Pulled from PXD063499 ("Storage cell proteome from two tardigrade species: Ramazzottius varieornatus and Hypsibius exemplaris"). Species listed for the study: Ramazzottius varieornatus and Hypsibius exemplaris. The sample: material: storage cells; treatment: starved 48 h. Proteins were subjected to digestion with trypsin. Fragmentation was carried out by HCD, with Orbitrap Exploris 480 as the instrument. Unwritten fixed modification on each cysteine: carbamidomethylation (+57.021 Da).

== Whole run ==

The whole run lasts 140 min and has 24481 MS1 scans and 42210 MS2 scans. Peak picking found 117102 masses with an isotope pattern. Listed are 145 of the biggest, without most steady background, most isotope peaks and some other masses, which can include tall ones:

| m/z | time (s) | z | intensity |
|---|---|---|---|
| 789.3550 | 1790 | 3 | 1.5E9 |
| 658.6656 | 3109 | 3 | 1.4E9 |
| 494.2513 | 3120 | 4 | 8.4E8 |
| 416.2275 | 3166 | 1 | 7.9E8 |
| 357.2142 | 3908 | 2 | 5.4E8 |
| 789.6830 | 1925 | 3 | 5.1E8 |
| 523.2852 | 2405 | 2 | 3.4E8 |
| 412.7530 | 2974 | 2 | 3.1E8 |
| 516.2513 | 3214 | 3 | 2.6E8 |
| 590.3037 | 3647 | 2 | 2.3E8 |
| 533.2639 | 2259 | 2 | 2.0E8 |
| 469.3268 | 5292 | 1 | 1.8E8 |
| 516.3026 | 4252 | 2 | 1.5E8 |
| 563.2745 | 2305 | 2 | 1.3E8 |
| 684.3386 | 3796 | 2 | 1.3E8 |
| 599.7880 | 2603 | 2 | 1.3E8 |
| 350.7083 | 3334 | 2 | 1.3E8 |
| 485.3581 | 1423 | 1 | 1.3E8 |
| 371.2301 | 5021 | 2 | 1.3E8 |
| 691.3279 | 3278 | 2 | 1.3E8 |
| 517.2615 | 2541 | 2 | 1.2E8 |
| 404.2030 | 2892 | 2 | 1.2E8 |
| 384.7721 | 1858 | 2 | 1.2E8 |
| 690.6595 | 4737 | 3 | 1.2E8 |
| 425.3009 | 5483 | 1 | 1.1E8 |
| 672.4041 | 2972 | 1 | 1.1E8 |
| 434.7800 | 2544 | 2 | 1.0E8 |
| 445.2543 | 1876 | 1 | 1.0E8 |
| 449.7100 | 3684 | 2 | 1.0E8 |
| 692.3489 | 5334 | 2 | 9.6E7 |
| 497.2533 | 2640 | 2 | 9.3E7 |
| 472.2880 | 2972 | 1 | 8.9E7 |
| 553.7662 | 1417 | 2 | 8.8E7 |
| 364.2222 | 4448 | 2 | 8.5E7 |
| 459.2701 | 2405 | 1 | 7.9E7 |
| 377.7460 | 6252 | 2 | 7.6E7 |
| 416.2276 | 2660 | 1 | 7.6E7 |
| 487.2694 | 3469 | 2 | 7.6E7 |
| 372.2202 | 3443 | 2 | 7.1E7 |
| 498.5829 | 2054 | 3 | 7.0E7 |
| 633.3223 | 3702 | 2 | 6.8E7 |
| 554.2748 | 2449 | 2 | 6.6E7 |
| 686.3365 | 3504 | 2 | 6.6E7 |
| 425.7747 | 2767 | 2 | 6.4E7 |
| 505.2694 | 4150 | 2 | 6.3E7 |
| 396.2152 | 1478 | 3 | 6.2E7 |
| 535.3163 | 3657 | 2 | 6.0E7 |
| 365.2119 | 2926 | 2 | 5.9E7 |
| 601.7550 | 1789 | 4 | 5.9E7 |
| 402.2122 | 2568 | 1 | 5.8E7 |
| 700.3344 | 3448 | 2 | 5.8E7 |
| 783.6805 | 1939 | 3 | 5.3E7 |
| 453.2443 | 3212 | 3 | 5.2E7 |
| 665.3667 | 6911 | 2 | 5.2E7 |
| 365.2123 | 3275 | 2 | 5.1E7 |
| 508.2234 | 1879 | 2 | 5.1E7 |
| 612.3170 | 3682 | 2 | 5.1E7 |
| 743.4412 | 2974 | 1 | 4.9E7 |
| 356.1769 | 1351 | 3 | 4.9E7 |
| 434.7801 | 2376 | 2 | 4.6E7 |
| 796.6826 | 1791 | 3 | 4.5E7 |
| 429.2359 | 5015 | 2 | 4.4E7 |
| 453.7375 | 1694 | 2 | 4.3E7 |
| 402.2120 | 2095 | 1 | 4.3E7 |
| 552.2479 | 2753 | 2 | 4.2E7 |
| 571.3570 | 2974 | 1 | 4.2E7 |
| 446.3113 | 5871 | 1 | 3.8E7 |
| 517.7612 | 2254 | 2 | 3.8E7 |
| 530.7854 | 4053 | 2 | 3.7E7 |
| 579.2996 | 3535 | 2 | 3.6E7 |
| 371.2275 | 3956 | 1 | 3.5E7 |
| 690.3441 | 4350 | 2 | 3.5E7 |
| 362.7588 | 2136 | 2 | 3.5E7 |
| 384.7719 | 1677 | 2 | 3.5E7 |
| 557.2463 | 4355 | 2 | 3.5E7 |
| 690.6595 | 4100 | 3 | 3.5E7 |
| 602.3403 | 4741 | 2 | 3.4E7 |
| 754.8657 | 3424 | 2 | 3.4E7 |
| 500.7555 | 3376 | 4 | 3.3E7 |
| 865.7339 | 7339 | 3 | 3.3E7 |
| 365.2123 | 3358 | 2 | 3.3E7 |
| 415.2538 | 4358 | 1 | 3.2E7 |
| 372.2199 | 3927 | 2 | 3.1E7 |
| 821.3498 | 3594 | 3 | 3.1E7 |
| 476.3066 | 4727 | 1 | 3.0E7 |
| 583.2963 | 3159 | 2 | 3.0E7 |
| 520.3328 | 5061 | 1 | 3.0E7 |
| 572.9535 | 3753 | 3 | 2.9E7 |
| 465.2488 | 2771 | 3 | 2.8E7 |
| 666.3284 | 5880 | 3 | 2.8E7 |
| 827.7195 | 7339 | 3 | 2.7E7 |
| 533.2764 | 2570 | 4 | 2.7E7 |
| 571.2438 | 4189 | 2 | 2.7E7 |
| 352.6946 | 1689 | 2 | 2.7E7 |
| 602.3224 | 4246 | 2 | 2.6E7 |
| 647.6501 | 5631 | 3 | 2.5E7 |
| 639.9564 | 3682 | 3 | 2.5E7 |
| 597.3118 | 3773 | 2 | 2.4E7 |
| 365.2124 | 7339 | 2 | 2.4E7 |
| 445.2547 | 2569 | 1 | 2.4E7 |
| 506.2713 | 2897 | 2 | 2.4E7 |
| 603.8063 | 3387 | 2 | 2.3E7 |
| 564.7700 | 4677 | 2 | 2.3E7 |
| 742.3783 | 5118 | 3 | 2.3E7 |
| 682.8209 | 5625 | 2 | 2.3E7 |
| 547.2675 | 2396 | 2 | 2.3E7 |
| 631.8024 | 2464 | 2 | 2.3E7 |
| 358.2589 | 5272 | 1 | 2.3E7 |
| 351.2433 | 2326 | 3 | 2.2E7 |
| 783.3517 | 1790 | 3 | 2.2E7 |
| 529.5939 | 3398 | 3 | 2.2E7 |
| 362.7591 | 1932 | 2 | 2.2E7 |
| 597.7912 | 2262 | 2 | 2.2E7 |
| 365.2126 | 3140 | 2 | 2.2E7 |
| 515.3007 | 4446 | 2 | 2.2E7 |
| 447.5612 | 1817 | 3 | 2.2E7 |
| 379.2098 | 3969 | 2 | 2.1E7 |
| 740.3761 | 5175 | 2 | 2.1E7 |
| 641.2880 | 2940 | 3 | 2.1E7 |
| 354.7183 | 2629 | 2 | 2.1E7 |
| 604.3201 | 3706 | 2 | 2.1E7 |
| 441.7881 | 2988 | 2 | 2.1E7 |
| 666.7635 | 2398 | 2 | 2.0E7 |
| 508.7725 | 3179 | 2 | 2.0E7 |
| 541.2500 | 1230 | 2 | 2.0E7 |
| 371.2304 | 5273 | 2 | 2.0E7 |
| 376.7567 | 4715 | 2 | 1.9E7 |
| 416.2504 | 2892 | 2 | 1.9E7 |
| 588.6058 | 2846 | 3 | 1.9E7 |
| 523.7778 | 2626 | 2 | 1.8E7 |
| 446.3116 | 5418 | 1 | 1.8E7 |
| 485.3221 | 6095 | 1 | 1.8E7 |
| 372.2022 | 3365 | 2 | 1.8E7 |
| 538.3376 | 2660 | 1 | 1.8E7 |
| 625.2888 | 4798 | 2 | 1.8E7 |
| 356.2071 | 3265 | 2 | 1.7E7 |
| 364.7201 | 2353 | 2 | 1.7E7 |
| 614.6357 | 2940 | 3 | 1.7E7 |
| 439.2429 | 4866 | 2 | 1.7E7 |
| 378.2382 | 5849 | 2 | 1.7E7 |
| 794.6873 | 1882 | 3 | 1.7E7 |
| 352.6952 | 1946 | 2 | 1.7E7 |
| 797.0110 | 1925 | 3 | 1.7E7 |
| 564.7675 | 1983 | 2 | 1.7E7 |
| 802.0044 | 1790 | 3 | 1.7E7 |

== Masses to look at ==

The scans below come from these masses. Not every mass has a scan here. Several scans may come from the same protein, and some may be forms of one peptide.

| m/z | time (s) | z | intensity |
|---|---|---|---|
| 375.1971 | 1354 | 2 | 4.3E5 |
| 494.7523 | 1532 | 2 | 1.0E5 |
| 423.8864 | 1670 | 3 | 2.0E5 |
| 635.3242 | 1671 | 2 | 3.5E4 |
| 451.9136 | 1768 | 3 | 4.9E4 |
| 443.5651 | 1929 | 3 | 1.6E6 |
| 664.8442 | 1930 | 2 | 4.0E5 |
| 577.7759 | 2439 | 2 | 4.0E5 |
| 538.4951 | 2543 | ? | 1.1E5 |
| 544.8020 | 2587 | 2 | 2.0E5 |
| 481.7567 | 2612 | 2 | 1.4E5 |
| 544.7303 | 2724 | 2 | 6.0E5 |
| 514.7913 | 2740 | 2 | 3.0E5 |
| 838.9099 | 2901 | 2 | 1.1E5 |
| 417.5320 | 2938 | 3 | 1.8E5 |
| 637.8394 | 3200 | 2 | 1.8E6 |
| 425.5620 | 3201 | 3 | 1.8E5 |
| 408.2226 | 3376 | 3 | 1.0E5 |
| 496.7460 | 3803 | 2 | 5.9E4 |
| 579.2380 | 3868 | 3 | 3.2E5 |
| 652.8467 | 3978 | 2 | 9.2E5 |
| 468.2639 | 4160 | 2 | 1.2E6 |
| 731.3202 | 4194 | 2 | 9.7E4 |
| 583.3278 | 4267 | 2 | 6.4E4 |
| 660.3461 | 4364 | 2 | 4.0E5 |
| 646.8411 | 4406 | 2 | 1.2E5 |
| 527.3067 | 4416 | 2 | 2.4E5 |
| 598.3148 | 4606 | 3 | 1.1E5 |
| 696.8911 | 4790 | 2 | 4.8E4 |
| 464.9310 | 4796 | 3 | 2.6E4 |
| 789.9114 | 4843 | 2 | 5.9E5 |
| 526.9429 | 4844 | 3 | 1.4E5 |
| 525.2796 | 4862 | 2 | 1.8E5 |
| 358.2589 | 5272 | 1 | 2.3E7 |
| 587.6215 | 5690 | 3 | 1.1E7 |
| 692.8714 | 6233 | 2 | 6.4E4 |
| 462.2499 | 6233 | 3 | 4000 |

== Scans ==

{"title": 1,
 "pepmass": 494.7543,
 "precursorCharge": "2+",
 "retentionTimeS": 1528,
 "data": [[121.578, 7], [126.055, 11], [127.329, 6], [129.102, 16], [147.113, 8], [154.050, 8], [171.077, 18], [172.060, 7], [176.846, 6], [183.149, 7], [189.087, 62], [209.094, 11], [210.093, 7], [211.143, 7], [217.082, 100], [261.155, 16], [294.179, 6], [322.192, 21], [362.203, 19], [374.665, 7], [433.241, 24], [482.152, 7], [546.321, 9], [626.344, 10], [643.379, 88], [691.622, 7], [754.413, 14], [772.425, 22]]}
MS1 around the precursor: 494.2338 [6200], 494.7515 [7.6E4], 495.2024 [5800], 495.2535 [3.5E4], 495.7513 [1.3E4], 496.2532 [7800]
Best candidate: SEEPLATNK (probable)
Fragment ions: y_1-H2O = 129.102 | y_1 = 147.113 | int PL-CO = 183.149 | a_2 = 189.087 | int PL = 211.143 | b_2 = 217.082 | y_2 = 261.155 | y_6^2 = 322.192 | y_3 = 362.203 | y_4 = 433.241 | y_5 = 546.321 | y_6-NH3 = 626.344 | y_6 = 643.379 | y_7-H2O = 754.413 | y_7 = 772.425

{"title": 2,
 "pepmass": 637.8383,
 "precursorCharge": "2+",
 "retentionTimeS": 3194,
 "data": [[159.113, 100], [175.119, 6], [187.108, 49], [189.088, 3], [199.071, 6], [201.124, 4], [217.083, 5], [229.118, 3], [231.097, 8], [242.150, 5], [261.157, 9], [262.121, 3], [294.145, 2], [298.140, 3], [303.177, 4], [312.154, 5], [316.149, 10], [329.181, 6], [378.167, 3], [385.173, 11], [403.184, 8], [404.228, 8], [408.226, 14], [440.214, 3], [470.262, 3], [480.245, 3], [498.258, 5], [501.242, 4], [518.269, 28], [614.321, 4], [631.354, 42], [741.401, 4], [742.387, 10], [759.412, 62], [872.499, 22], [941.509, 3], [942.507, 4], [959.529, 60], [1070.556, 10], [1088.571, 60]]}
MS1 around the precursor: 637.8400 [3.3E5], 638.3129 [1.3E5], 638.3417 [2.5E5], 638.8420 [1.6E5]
Best candidate: SVESLQLNTQR (secure)
Fragment ions: a_2 = 159.113 | y_1 = 175.119 | b_2 = 187.108 | int ES-CO = 189.088 | int ES-H2O = 199.071 | int SL = 201.124 | int ES = 217.083 | int VE = 229.118 | int LQ = 242.150 | b_3-H2O = 298.140 | y_2 = 303.177 | b_3 = 316.149 | int SLQ = 329.181 | b_4-H2O = 385.173 | b_4 = 403.184 | y_3 = 404.228 | b_5-H2O = 498.258 | y_4-NH3 = 501.242 | y_4 = 518.269 | y_5-NH3 = 614.321 | y_5 = 631.354 | y_6-H2O = 741.401 | y_6-NH3 = 742.387 | y_6 = 759.412 | y_7 = 872.499 | y_8-H2O = 941.509 | y_8-NH3 = 942.507 | y_8 = 959.529 | y_9-H2O = 1070.556 | y_9 = 1088.571

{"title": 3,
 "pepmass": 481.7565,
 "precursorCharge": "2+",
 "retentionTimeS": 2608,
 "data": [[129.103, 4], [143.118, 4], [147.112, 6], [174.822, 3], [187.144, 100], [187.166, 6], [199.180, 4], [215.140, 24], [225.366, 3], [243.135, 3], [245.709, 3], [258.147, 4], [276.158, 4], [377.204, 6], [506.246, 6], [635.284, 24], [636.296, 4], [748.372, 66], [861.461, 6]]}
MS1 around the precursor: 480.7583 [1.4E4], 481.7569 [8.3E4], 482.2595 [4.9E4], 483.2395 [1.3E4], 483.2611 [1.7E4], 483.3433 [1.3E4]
Best candidate: TLLEETEK (secure)
Fragment ions: y_1-H2O = 129.103 | y_1 = 147.112 | a_2 = 187.144 | b_2 = 215.140 | int LE = 243.135 | y_2-H2O = 258.147 | y_2 = 276.158 | y_3 = 377.204 | y_4 = 506.246 | y_5 = 635.284 | y_6 = 748.372 | y_7 = 861.461

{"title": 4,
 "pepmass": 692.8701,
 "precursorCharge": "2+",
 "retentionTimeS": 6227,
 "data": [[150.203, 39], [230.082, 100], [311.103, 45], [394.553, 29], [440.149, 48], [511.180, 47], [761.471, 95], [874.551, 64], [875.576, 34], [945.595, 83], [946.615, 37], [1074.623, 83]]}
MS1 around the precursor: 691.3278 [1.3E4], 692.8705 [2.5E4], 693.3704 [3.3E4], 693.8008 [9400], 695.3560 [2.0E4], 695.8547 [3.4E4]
Best candidate: YM[Oxidation]EAIGVGFLLR (probable)
Fragment ions: b_2 = 311.103 | b_3 = 440.149 | b_4 = 511.180 | y_7 = 761.471 | y_8 = 874.551 | y_9 = 945.595 | y_10 = 1074.623

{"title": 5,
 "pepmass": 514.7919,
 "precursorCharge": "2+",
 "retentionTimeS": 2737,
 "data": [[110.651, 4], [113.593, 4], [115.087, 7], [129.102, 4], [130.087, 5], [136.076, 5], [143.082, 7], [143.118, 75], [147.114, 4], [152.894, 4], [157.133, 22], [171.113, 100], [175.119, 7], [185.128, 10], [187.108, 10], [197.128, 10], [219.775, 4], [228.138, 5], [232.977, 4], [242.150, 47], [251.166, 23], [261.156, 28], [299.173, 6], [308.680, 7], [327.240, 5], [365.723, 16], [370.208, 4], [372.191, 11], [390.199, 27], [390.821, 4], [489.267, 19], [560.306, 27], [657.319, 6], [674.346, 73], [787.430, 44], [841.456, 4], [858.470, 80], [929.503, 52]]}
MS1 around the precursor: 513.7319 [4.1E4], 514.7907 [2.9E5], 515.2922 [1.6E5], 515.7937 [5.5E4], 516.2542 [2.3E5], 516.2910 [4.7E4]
Best candidate: VAALNAVEGGK (secure)
Fragment ions: int AA-CO = 115.087 | y_1-H2O = 129.102 | y_1-NH3 = 130.087 | int AA = 143.082 | a_2 = 143.118 | y_1 = 147.114 | int AL-CO = 157.133 | b_2 = 171.113 | int AL = 185.128 | y_2-NH3 = 187.108 | b_3 = 242.150 | y_3 = 261.156 | int ALN = 299.173 | int AALN = 370.208 | y_4-H2O = 372.191 | y_4 = 390.199 | y_5 = 489.267 | y_6 = 560.306 | y_7-NH3 = 657.319 | y_7 = 674.346 | y_8 = 787.430 | y_9 = 858.470 | y_10 = 929.503

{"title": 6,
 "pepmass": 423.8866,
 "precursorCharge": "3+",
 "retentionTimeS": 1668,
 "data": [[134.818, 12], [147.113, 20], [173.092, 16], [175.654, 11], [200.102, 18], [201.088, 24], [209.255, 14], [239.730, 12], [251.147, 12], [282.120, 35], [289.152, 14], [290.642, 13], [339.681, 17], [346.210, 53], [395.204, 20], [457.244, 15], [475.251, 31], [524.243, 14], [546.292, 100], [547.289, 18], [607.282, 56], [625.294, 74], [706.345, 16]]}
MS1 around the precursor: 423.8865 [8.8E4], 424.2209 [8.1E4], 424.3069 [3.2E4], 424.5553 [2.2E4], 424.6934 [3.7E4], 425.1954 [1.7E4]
Best candidate: SGHLETVAEAQK (secure)
Fragment ions: y_1 = 147.113 | int AE-CO = 173.092 | int AQ = 200.102 | int AE = 201.088 | b_3 = 282.120 | y_3 = 346.210 | b_4 = 395.204 | y_4-H2O = 457.244 | y_4 = 475.251 | b_5 = 524.243 | y_5 = 546.292 | b_6-H2O = 607.282 | b_6 = 625.294 | b_7-H2O = 706.345

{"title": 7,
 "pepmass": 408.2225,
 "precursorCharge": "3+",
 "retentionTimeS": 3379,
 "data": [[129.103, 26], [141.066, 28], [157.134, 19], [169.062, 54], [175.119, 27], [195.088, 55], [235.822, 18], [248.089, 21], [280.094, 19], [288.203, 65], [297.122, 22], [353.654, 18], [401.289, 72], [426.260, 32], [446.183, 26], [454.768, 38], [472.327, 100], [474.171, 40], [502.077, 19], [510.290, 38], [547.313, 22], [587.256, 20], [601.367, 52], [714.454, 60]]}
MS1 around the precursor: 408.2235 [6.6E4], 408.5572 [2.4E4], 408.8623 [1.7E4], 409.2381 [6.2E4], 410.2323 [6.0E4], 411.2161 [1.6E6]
Best candidate: EGQGHLEALLR (secure)
Fragment ions: b_2-H2O = 169.062 | y_1 = 175.119 | int GH = 195.088 | y_2 = 288.203 | b_3-H2O = 297.122 | y_3 = 401.289 | y_7^2 = 426.260 | y_8^2 = 454.768 | y_4 = 472.327 | y_9-NH3^2 = 510.290 | y_10^2 = 547.313 | y_5 = 601.367 | y_6 = 714.454

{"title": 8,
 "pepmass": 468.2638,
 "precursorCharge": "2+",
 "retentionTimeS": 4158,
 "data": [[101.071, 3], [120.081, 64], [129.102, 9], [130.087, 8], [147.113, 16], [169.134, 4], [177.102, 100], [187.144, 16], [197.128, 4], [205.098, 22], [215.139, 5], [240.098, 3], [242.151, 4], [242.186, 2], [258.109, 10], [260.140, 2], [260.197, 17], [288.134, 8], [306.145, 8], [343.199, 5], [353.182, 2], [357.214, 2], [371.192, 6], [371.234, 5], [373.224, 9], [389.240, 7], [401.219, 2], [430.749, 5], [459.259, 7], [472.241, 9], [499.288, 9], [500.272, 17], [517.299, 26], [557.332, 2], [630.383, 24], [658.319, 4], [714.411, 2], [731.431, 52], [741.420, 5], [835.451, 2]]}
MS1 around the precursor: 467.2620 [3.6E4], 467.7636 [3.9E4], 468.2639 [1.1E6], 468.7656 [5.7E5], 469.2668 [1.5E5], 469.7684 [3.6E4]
Best candidate: GFTIQELK (secure)
Fragment ions: immonium Q = 101.071 | immonium F = 120.081 | y_1-H2O = 129.102 | y_1-NH3 = 130.087 | y_1 = 147.113 | a_2 = 177.102 | int TI-CO = 187.144 | int TI-H2O = 197.128 | b_2 = 205.098 | int TI = 215.139 | int QE-H2O = 240.098 | int IQ = 242.151 | y_2-H2O = 242.186 | int QE = 258.109 | y_2 = 260.197 | b_3-H2O = 288.134 | b_3 = 306.145 | int TIQ = 343.199 | int IQE-H2O = 353.182 | y_6-H2O^2 = 357.214 | int IQE = 371.192 | y_3 = 389.240 | b_4-H2O = 401.219 | y_7-H2O^2 = 430.749 | precursor-H2O^2 = 459.259 | int TIQE = 472.241 | y_4-H2O = 499.288 | y_4-NH3 = 500.272 | y_4 = 517.299 | y_5 = 630.383 | b_6-H2O = 658.319 | y_6-NH3 = 714.411 | y_6 = 731.431

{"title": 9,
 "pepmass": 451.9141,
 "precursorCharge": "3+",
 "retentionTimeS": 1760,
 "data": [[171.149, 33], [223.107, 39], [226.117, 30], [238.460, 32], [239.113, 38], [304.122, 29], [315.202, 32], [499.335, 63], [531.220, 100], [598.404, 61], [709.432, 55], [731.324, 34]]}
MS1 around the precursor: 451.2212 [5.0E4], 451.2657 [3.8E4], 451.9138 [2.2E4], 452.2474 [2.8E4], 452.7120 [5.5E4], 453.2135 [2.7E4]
Best candidate: HTYEPQVVRPK (probable)
Fragment ions: int PQ = 226.117 | b_2 = 239.113 | y_4 = 499.335 | b_4 = 531.220 | y_5 = 598.404 | y_6-NH3 = 709.432

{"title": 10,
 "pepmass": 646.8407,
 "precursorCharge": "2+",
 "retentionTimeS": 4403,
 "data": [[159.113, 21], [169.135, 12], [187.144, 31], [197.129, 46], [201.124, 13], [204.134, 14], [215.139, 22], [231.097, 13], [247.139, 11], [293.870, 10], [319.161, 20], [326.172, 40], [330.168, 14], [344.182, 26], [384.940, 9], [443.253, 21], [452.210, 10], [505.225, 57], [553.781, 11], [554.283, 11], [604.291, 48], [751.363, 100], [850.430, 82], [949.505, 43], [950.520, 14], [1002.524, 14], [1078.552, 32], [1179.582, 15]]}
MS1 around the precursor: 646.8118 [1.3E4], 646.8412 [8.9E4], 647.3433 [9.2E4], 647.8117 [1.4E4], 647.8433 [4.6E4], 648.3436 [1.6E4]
Best candidate: LTEVVFVGEDGK (secure)
Fragment ions: a_2 = 187.144 | b_2-H2O = 197.129 | y_2 = 204.134 | b_2 = 215.139 | int TE = 231.097 | y_3 = 319.161 | b_3-H2O = 326.172 | int TEV = 330.168 | b_3 = 344.182 | b_4 = 443.253 | y_5 = 505.225 | y_6 = 604.291 | y_7 = 751.363 | y_8 = 850.430 | y_9 = 949.505 | y_10 = 1078.552 | y_11 = 1179.582

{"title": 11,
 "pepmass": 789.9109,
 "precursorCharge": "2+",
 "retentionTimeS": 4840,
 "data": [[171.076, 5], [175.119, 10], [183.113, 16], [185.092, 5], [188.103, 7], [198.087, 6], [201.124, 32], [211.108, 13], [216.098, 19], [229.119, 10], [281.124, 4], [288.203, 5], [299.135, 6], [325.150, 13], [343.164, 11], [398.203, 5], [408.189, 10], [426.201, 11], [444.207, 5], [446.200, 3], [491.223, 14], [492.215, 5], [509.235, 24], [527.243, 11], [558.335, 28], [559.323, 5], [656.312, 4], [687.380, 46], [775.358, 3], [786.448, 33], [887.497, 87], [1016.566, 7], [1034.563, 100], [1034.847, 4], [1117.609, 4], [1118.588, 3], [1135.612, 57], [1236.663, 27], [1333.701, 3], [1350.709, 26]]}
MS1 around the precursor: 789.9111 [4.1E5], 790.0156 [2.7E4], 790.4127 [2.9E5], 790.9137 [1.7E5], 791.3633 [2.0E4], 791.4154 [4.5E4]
Best candidate: EVNTTFTVEGNVLR (secure)
Fragment ions: y_1 = 175.119 | int NT-CO = 188.103 | int NT-H2O = 198.087 | a_2 = 201.124 | b_2-H2O = 211.108 | int NT = 216.098 | b_2 = 229.119 | y_2 = 288.203 | b_3-H2O = 325.150 | b_3 = 343.164 | b_4-H2O = 426.201 | b_4 = 444.207 | b_5-H2O = 527.243 | y_5 = 558.335 | y_6 = 687.380 | b_7-H2O = 775.358 | y_7 = 786.448 | y_8 = 887.497 | y_9 = 1034.563 | y_10-H2O = 1117.609 | y_10-NH3 = 1118.588 | y_10 = 1135.612 | y_11 = 1236.663 | y_12 = 1350.709

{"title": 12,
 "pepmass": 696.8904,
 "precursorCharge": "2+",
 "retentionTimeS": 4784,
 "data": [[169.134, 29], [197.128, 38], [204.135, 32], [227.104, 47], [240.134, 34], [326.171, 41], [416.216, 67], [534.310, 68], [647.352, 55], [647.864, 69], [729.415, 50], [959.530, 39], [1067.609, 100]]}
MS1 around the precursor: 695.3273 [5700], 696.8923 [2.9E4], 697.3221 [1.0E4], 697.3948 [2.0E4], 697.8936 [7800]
Best candidate: VPEPIQVTLPDGK (probable)
Fragment ions: a_2 = 169.134 | b_2 = 197.128 | y_2 = 204.135 | int PE = 227.104 | b_3 = 326.171 | y_4 = 416.216 | y_10^2 = 534.310 | y_12^2 = 647.352 | y_7 = 729.415 | y_10 = 1067.609

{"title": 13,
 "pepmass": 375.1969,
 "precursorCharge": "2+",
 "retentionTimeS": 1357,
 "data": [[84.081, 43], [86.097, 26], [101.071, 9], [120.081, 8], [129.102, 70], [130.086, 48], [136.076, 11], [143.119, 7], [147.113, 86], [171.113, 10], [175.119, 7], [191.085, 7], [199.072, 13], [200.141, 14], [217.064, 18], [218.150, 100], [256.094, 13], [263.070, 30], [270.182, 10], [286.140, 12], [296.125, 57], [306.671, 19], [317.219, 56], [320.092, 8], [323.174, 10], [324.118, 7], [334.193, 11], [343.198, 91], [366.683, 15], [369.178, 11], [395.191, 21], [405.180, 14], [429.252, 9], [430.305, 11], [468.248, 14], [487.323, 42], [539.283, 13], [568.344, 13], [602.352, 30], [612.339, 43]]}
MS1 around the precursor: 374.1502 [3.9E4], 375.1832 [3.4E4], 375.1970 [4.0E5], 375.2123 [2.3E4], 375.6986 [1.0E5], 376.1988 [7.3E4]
Best candidate: M[Oxidation]DGIVAK (secure)
Fragment ions: immonium K-NH3 = 84.081 | immonium L/I = 86.097 | y_1-H2O = 129.102 | y_1-NH3 = 130.086 | int GI-CO = 143.119 | y_1 = 147.113 | int GI = 171.113 | b_2-CH4SO = 199.072 | y_2-H2O = 200.141 | y_2 = 218.150 | b_3-CH4SO = 256.094 | b_2 = 263.070 | int GIV = 270.182 | int DGI = 286.140 | y_3 = 317.219 | b_3 = 320.092 | precursor-CH4SO^2 = 343.198 | precursor-NH3^2 = 366.683 | b_4-CH4SO = 369.178 | y_4 = 430.305 | b_5-CH4SO = 468.248 | y_5 = 487.323 | b_6-CH4SO = 539.283 | y_6 = 602.352

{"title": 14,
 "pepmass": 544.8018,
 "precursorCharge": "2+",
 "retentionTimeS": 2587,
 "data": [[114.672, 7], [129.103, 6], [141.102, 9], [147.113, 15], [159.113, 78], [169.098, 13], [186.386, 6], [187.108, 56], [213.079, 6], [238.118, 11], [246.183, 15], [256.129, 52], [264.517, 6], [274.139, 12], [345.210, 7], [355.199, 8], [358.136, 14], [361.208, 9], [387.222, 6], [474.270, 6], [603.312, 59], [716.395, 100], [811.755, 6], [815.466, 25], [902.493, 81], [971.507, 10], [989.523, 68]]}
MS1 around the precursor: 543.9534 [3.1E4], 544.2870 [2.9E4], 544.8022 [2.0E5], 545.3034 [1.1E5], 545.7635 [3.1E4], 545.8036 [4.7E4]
Best candidate: VSSVLNQDVK (secure)
Fragment ions: y_1-H2O = 129.103 | y_1 = 147.113 | a_2 = 159.113 | b_2-H2O = 169.098 | b_2 = 187.108 | y_2 = 246.183 | b_3-H2O = 256.129 | b_3 = 274.139 | b_4-H2O = 355.199 | int NQD = 358.136 | y_3 = 361.208 | int SSVL = 387.222 | y_5 = 603.312 | y_6 = 716.395 | y_7 = 815.466 | y_8 = 902.493 | y_9-H2O = 971.507 | y_9 = 989.523

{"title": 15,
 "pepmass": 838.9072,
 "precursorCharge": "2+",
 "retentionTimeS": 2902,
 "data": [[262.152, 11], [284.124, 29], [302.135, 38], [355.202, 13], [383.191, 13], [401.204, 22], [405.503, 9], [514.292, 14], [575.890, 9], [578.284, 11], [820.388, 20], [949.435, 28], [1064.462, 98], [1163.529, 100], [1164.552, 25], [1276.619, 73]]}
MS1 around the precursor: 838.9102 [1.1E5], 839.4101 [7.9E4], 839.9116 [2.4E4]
Best candidate: ETAVLVDEQNSSAASR (secure)
Fragment ions: y_2 = 262.152 | b_3-H2O = 284.124 | b_3 = 302.135 | b_4-H2O = 383.191 | b_4 = 401.204 | b_5 = 514.292 | y_6 = 578.284 | y_8 = 820.388 | y_9 = 949.435 | y_10 = 1064.462 | y_11 = 1163.529 | y_12 = 1276.619

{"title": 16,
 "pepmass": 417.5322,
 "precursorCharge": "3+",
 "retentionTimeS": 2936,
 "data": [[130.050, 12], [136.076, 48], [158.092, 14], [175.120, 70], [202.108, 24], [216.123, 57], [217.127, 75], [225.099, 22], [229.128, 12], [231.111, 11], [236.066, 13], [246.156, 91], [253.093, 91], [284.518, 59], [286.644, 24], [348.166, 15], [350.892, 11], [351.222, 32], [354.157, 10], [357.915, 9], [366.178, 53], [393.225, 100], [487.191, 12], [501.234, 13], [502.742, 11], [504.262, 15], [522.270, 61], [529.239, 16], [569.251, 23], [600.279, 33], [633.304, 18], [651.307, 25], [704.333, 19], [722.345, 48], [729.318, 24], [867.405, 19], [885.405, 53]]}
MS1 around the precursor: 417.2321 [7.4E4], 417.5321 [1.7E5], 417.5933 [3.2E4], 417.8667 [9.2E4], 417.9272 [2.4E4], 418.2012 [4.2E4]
Best candidate: IDHYAEEFAR (secure)
Fragment ions: immonium Y = 136.076 | y_1-NH3 = 158.092 | y_1 = 175.120 | int DH-CO = 225.099 | y_2-NH3 = 229.128 | y_2 = 246.156 | int DH = 253.093 | b_3-H2O = 348.166 | b_3 = 366.178 | y_3 = 393.225 | int DHYA = 487.191 | y_4-H2O = 504.262 | y_4 = 522.270 | b_4 = 529.239 | y_9^2 = 569.251 | b_5 = 600.279 | y_5-H2O = 633.304 | y_5 = 651.307 | y_6-H2O = 704.333 | y_6 = 722.345 | b_6 = 729.318 | y_7-H2O = 867.405 | y_7 = 885.405

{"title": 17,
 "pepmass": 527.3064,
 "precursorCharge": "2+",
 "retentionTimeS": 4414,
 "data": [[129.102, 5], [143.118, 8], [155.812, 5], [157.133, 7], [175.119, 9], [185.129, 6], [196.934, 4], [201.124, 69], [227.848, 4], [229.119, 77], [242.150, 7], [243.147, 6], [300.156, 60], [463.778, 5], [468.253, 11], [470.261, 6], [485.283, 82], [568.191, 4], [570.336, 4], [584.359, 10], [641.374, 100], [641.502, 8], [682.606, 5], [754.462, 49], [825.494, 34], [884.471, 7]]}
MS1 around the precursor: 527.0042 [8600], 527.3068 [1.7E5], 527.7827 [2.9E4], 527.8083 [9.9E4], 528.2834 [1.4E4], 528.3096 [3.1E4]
Best candidate: DLALGVPAAAR (secure)
Fragment ions: int LA-CO = 157.133 | y_1 = 175.119 | int LA = 185.129 | a_2 = 201.124 | b_2 = 229.119 | int ALG = 242.150 | y_5^2 = 243.147 | b_3 = 300.156 | y_5-NH3 = 468.253 | b_5 = 470.261 | y_5 = 485.283 | y_6 = 584.359 | y_7 = 641.374 | y_8 = 754.462 | y_9 = 825.494

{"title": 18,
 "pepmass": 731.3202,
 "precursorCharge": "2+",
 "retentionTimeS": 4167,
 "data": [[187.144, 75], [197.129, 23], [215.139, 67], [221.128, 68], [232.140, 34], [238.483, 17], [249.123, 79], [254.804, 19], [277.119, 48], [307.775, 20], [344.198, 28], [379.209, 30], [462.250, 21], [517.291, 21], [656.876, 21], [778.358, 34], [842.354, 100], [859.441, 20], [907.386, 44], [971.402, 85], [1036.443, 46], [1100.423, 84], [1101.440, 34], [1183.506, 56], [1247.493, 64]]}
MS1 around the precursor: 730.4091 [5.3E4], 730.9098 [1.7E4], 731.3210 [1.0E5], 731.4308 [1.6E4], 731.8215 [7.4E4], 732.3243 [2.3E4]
Best candidate: ITFEESNDM[Oxidation]FGR (secure)
Fragment ions: a_2 = 187.144 | b_2-H2O = 197.129 | b_2 = 215.139 | int TF-CO = 221.128 | y_2 = 232.140 | int TF = 249.123 | int FE = 277.119 | b_3-H2O = 344.198 | y_3 = 379.209 | y_4-CH4SO = 462.250 | y_7 = 842.354 | y_8-CH4SO = 907.386 | y_8 = 971.402 | y_9 = 1100.423 | y_10-CH4SO = 1183.506 | y_10 = 1247.493

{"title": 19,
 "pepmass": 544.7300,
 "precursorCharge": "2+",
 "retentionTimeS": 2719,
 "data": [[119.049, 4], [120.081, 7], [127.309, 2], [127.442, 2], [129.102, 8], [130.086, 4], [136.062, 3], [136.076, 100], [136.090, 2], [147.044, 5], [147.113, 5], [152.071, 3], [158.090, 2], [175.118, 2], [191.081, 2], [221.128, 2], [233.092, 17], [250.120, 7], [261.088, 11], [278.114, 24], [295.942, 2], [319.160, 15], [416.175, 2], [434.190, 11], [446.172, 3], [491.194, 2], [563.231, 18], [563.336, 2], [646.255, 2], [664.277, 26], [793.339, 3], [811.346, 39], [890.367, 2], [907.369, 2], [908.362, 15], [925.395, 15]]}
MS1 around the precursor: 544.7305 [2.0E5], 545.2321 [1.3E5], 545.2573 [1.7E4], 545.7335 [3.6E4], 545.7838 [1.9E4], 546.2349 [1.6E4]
Best candidate: YNFTEDGDK (secure)
Fragment ions: immonium F = 120.081 | y_1-H2O = 129.102 | y_1-NH3 = 130.086 | immonium Y = 136.076 | y_1 = 147.113 | a_2 = 250.120 | b_2-NH3 = 261.088 | b_2 = 278.114 | y_3 = 319.160 | y_4-H2O = 416.175 | y_4 = 434.190 | y_5 = 563.231 | y_6 = 664.277 | y_7-H2O = 793.339 | y_7 = 811.346 | y_8-H2O = 907.369 | y_8-NH3 = 908.362 | y_8 = 925.395

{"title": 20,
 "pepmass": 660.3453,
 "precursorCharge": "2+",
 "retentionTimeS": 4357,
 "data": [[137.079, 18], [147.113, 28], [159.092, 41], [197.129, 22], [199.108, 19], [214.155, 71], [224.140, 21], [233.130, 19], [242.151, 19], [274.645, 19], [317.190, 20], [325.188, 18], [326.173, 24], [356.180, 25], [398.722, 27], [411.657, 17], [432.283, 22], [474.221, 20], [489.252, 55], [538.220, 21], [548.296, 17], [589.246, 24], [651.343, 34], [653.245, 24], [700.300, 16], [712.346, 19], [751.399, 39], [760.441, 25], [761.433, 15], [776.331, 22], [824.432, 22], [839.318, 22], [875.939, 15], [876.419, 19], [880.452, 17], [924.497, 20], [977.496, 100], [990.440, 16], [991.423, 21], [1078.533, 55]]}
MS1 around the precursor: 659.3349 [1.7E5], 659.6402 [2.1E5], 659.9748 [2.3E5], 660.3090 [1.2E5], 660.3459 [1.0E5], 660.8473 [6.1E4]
Best candidate: QITPEGFDATIK (probable)
Fragment ions: y_1 = 147.113 | int TP = 199.108 | a_2 = 214.155 | b_2-H2O = 224.140 | b_2 = 242.151 | b_3-H2O = 325.188 | b_3-NH3 = 326.173 | y_4 = 432.283 | y_9^2 = 489.252 | precursor-H2O^2 = 651.343 | y_7 = 751.399 | y_8 = 880.452 | y_9 = 977.496 | y_10 = 1078.533

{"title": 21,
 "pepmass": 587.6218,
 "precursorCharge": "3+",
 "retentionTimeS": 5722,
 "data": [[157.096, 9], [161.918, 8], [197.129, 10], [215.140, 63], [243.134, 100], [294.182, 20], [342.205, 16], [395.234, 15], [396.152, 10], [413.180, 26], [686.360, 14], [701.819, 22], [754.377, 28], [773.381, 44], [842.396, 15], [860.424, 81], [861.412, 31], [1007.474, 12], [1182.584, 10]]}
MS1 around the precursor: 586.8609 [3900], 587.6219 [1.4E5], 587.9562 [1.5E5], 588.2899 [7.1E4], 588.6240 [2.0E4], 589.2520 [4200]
Best candidate: unknown

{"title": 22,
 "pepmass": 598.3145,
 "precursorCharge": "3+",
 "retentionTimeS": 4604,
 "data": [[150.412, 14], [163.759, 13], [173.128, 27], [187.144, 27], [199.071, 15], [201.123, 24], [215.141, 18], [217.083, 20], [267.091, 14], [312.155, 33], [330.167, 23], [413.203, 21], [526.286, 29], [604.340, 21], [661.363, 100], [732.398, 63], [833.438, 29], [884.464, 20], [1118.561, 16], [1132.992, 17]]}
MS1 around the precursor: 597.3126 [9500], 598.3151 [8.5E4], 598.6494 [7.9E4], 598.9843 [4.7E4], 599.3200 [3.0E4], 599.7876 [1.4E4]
Best candidate: ISELTIDTSTAGTQLSR (probable)
Fragment ions: a_2 = 173.128 | int SE-H2O = 199.071 | b_2 = 201.123 | int SE = 217.083 | b_3-H2O = 312.155 | b_3 = 330.167 | b_5-H2O = 526.286 | y_5 = 604.340 | y_6 = 661.363 | y_7 = 732.398 | y_8 = 833.438

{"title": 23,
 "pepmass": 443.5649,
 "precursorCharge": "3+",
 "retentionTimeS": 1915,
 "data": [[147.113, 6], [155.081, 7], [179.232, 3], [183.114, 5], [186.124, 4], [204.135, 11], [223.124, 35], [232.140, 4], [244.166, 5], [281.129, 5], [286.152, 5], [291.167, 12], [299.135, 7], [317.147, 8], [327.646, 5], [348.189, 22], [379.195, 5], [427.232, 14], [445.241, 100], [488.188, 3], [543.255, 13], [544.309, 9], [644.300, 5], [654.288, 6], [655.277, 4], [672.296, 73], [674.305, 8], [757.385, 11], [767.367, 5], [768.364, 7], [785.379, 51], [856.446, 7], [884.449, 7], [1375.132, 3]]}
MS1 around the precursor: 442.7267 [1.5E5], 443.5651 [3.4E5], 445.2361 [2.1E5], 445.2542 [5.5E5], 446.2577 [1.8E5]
Best candidate: EREQELVPGSGK (secure)
Fragment ions: y_1 = 147.113 | int PG = 155.081 | y_2-H2O = 186.124 | y_2 = 204.135 | y_5^2 = 223.124 | b_2 = 286.152 | y_3 = 291.167 | int PGSG = 299.135 | b_5-H2O^2 = 327.646 | y_4 = 348.189 | y_5-H2O = 427.232 | y_5 = 445.241 | b_4 = 543.255 | y_6 = 544.309 | a_5 = 644.300 | b_5-H2O = 654.288 | b_5 = 672.296 | a_6 = 757.385 | b_6-H2O = 767.367 | b_6 = 785.379 | b_7 = 884.449

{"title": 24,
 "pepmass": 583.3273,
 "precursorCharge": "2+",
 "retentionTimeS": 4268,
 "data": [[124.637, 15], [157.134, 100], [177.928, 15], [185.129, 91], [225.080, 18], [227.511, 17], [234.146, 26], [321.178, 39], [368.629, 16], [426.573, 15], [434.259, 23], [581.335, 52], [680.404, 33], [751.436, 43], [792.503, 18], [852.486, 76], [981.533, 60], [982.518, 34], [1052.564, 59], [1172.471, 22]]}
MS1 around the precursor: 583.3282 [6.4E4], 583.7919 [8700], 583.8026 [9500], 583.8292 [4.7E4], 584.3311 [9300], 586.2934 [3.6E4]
Best candidate: LAETAVFLSSK (secure)
Fragment ions: a_2 = 157.134 | b_2 = 185.129 | y_2 = 234.146 | y_3 = 321.178 | y_4 = 434.259 | y_5 = 581.335 | y_6 = 680.404 | y_7 = 751.436 | y_8 = 852.486 | y_9 = 981.533 | y_10 = 1052.564

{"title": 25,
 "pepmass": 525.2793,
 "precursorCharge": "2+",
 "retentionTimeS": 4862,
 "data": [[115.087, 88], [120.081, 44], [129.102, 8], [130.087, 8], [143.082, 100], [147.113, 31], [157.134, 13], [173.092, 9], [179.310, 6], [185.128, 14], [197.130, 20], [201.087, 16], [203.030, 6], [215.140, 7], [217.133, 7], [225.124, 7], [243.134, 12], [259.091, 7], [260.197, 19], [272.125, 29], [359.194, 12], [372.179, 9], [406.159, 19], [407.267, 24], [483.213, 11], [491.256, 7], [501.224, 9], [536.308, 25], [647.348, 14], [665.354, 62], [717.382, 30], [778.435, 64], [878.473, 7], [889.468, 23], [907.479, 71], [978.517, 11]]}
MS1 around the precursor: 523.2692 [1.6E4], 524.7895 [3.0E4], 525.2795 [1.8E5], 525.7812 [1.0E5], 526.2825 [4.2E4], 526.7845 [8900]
Best candidate: AAEIEEFLK (secure)
Fragment ions: a_2 = 115.087 | immonium F = 120.081 | y_1-H2O = 129.102 | y_1-NH3 = 130.087 | b_2 = 143.082 | y_1 = 147.113 | int AE-CO = 173.092 | int AE = 201.087 | int EI-CO = 215.140 | int EI-H2O = 225.124 | int EI = 243.134 | int EE = 259.091 | y_2 = 260.197 | b_3 = 272.125 | int EIE = 372.179 | int EEF = 406.159 | y_3 = 407.267 | y_4 = 536.308 | y_5 = 665.354 | y_6 = 778.435 | y_7-H2O = 889.468 | y_7 = 907.479 | y_8 = 978.517

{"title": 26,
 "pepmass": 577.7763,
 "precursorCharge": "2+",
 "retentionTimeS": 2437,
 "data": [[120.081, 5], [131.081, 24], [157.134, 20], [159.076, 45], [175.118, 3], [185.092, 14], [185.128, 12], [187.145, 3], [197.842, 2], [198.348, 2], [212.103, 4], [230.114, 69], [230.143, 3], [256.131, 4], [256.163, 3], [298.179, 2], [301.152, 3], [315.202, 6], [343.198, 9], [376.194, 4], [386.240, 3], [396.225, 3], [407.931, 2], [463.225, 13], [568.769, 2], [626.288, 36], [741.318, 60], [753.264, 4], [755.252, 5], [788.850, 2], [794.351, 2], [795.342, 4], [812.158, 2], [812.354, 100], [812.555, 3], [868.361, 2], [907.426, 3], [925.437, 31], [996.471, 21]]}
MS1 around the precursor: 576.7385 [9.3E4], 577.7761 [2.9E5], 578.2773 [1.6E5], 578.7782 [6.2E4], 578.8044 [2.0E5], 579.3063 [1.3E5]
Best candidate: SAALADYSNSR (secure)
Fragment ions: a_2 = 131.081 | int AL-CO = 157.134 | b_2 = 159.076 | y_1 = 175.118 | int AL = 185.128 | b_3-H2O = 212.103 | b_3 = 230.114 | int AAL = 256.163 | a_4 = 315.202 | b_4 = 343.198 | y_3 = 376.194 | b_5-H2O = 396.225 | y_4 = 463.225 | precursor-H2O^2 = 568.769 | y_5 = 626.288 | y_6 = 741.318 | y_7-H2O = 794.351 | y_7 = 812.354 | y_8-H2O = 907.426 | y_8 = 925.437 | y_9 = 996.471

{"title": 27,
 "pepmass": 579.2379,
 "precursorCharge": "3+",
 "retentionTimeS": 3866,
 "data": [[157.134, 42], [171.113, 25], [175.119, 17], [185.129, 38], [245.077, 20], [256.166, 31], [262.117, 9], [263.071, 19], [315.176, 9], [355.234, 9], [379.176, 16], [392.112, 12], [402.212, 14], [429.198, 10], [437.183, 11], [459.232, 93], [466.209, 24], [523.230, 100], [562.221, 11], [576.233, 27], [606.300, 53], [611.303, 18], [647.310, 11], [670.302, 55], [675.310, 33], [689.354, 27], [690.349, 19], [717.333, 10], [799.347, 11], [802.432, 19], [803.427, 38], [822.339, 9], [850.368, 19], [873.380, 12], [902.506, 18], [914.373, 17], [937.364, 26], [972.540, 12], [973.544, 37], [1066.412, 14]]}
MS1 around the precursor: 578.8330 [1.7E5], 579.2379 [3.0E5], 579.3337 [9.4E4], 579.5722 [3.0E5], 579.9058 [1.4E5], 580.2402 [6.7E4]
Best candidate: LGEEMVM[Dioxidation]DEFGSGM[Oxidation]R (uncertain); or LGEEM[Dioxidation]VMDEFGSGM[Oxidation]R (outside chance)
The fragments leave the site open.
Fragment ions (top candidate): b_2 = 171.113 | y_1 = 175.119 | y_5^2 = 262.117 | y_3-CH4SO = 315.176 | y_3 = 379.176 | y_4-CH4SO = 402.212 | b_4 = 429.198 | y_5-CH4SO = 459.232 | y_4 = 466.209 | y_5 = 523.230 | y_6-CH4SO = 606.300 | y_6 = 670.302 | y_7 = 799.347 | b_7 = 822.339 | y_8-CH4SO = 850.368 | y_8 = 914.373 | b_8 = 937.364 | b_9 = 1066.412

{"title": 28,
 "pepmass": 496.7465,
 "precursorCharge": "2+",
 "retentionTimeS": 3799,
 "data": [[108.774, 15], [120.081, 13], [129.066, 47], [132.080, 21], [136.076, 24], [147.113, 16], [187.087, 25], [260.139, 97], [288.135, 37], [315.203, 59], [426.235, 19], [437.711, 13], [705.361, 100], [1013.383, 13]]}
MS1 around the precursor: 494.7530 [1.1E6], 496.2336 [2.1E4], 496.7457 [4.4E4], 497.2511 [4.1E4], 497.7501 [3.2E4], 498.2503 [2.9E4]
Best candidate: TWFDQPAK (probable)
Fragment ions: immonium F = 120.081 | y_1 = 147.113 | a_2 = 260.139 | b_2 = 288.135 | y_3 = 315.203 | y_4-NH3 = 426.235 | y_7-NH3^2 = 437.711 | y_6 = 705.361

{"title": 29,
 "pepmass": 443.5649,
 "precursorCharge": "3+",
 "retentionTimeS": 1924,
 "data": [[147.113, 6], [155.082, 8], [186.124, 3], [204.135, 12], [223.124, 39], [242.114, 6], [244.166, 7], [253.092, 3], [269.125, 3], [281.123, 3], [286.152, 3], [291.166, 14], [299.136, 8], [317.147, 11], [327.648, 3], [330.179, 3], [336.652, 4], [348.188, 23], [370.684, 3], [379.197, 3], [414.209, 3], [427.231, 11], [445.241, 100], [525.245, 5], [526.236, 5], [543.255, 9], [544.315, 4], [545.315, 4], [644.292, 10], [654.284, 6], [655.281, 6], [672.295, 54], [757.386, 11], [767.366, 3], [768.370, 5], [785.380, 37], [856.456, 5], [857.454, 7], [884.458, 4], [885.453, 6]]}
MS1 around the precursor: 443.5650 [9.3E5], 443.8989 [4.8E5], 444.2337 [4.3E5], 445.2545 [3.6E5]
The same precursor as scan 23 and at about the same time. Recurring here: scan 23's b_6, y_1, y_2, y_3, y_4, y_5, y_5^2 and y_6.
Best candidate: EREQELVPGSGK (secure)
Fragment ions: y_1 = 147.113 | int PG = 155.082 | y_2-H2O = 186.124 | y_2 = 204.135 | y_5^2 = 223.124 | int PGS = 242.114 | b_2-NH3 = 269.125 | b_2 = 286.152 | y_3 = 291.166 | int PGSG = 299.136 | b_5-H2O^2 = 327.648 | y_4-H2O = 330.179 | b_5^2 = 336.652 | y_4 = 348.188 | int REQ = 414.209 | y_5-H2O = 427.231 | y_5 = 445.241 | b_4-H2O = 525.245 | b_4 = 543.255 | y_6 = 544.315 | b_5-H2O = 654.284 | b_5 = 672.295 | a_6 = 757.386 | b_6-H2O = 767.366 | b_6 = 785.380

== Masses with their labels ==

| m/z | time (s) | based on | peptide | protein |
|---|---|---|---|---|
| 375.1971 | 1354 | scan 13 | M[Oxidation]DGIVAK | Lipocalin-like domain-containing protein (A0A1W0XB47) |
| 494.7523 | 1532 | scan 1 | SEEPLATNK | Puromycin-sensitive aminopeptidase (A0A9X6RK19) |
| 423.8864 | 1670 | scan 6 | SGHLETVAEAQK | Puromycin-sensitive aminopeptidase (A0A9X6RK19) |
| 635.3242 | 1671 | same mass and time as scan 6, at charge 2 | SGHLETVAEAQK | Puromycin-sensitive aminopeptidase (A0A9X6RK19) |
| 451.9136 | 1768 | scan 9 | HTYEPQVVRPK | Beta-ureidopropionase (A0A9X6RK44) |
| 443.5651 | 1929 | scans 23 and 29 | EREQELVPGSGK | Large ribosomal subunit protein eL13 (A0A1W0WVI1) |
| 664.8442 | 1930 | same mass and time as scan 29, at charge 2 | EREQELVPGSGK | Large ribosomal subunit protein eL13 (A0A1W0WVI1) |
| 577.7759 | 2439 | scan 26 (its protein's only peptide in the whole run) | SAALADYSNSR | Chitin-binding type-2 domain-containing protein (A0A1W0WRA2) (rests on one peptide) |
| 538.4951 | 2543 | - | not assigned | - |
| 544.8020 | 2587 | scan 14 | VSSVLNQDVK | Nuclear receptor 2C2-associated protein (A0A1W0X8S8) |
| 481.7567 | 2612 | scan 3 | TLLEETEK | 26S proteasome non-ATPase regulatory subunit 13 (A0A1W0WZ21) |
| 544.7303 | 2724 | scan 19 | YNFTEDGDK | Lipocalin-like domain-containing protein (A0A1W0XB47) |
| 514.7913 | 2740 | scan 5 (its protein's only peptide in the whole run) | VAALNAVEGGK | Uncharacterized protein (A0A1W0WG19) (rests on one peptide) |
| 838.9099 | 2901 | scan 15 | ETAVLVDEQNSSAASR | Puromycin-sensitive aminopeptidase (A0A9X6RK19) |
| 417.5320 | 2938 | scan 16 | IDHYAEEFAR | Beta-ureidopropionase (A0A9X6RK44) |
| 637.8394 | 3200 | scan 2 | SVESLQLNTQR | Large ribosomal subunit protein eL13 (A0A1W0WVI1) |
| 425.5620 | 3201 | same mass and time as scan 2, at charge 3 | SVESLQLNTQR | Large ribosomal subunit protein eL13 (A0A1W0WVI1) |
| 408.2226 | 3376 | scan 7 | EGQGHLEALLR | Puromycin-sensitive aminopeptidase (A0A9X6RK19) |
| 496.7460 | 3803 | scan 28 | TWFDQPAK | Large ribosomal subunit protein eL13 (A0A1W0WVI1) |
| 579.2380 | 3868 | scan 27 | LGEEMVM[Dioxidation]DEFGSGM[Oxidation]R (site uncertain) | Lipocalin-like domain-containing protein (A0A1W0XB47) |
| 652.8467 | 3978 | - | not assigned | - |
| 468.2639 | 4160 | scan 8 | GFTIQELK | Large ribosomal subunit protein eL13 (A0A1W0WVI1) |
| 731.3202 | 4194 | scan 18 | ITFEESNDM[Oxidation]FGR | Nuclear receptor 2C2-associated protein (A0A1W0X8S8) |
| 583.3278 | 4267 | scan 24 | LAETAVFLSSK | 26S proteasome non-ATPase regulatory subunit 13 (A0A1W0WZ21) |
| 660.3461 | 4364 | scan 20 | QITPEGFDATIK | Fatty acid-binding protein, adipocyte (A0A1W0WFD7) |
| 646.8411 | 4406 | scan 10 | LTEVVFVGEDGK | Puromycin-sensitive aminopeptidase (A0A9X6RK19) |
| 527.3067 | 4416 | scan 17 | DLALGVPAAAR | Beta-ureidopropionase (A0A9X6RK44) |
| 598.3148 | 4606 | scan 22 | ISELTIDTSTAGTQLSR | Casein kinase substrate phosphoprotein PP28 domain-containing protein (A0A1W0WUJ1) |
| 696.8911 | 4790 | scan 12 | VPEPIQVTLPDGK | threonine--tRNA ligase (A0A9X6NH95) |
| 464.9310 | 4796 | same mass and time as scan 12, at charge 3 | VPEPIQVTLPDGK | threonine--tRNA ligase (A0A9X6NH95) |
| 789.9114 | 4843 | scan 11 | EVNTTFTVEGNVLR | Fatty acid-binding protein, adipocyte (A0A1W0WFD7) |
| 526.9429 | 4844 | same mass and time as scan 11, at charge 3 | EVNTTFTVEGNVLR | Fatty acid-binding protein, adipocyte (A0A1W0WFD7) |
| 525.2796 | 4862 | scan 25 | AAEIEEFLK | Puromycin-sensitive aminopeptidase (A0A9X6RK19) |
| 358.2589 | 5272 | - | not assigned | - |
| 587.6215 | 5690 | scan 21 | not assigned | - |
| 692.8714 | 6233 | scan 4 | YM[Oxidation]EAIGVGFLLR | Fatty acid-binding protein, adipocyte (A0A1W0WFD7) |
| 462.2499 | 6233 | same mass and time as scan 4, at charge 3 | YM[Oxidation]EAIGVGFLLR | Fatty acid-binding protein, adipocyte (A0A1W0WFD7) |

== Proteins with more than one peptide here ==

- Scans 1, 6, 7, 10, 15 and 25: 6 peptides of Puromycin-sensitive aminopeptidase (BV898_15080, A0A9X6RK19). These scans cover residues 74-85, 191-199, 299-314, 671-681, 691-702 and 809-817 of its 1392 residues.
- Scans 2, 8, 23, 28 and 29: 4 peptides of Large ribosomal subunit protein eL13 (BV898_06792, A0A1W0WVI1). These scans cover residues 23-30, 73-80, 104-114 and 201-212 of its 228 residues.
- Scans 3 and 24: 2 peptides of 26S proteasome non-ATPase regulatory subunit 13 (BV898_05494, A0A1W0WZ21). These scans cover residues 78-88 and 140-147 of its 386 residues.
- Scans 4, 11 and 20: 3 peptides of Fatty acid-binding protein, adipocyte (BV898_11919, A0A1W0WFD7). These scans cover residues 20-31, 81-94 and 112-123 of its 136 residues.
- Scans 9, 16 and 17: 3 peptides of Beta-ureidopropionase (BV898_15040, A0A9X6RK44). These scans cover residues 128-138, 456-465 and 469-479 of its 515 residues.
- Scans 13, 19 and 27: 3 peptides of Lipocalin-like domain-containing protein (BV898_01322, A0A1W0XB47). These scans cover residues 88-111 and 142-148 of its 157 residues.
- Scans 14 and 18: 2 peptides of Nuclear receptor 2C2-associated protein (BV898_02519, A0A1W0X8S8). These scans cover residues 16-25 and 120-131 of its 145 residues.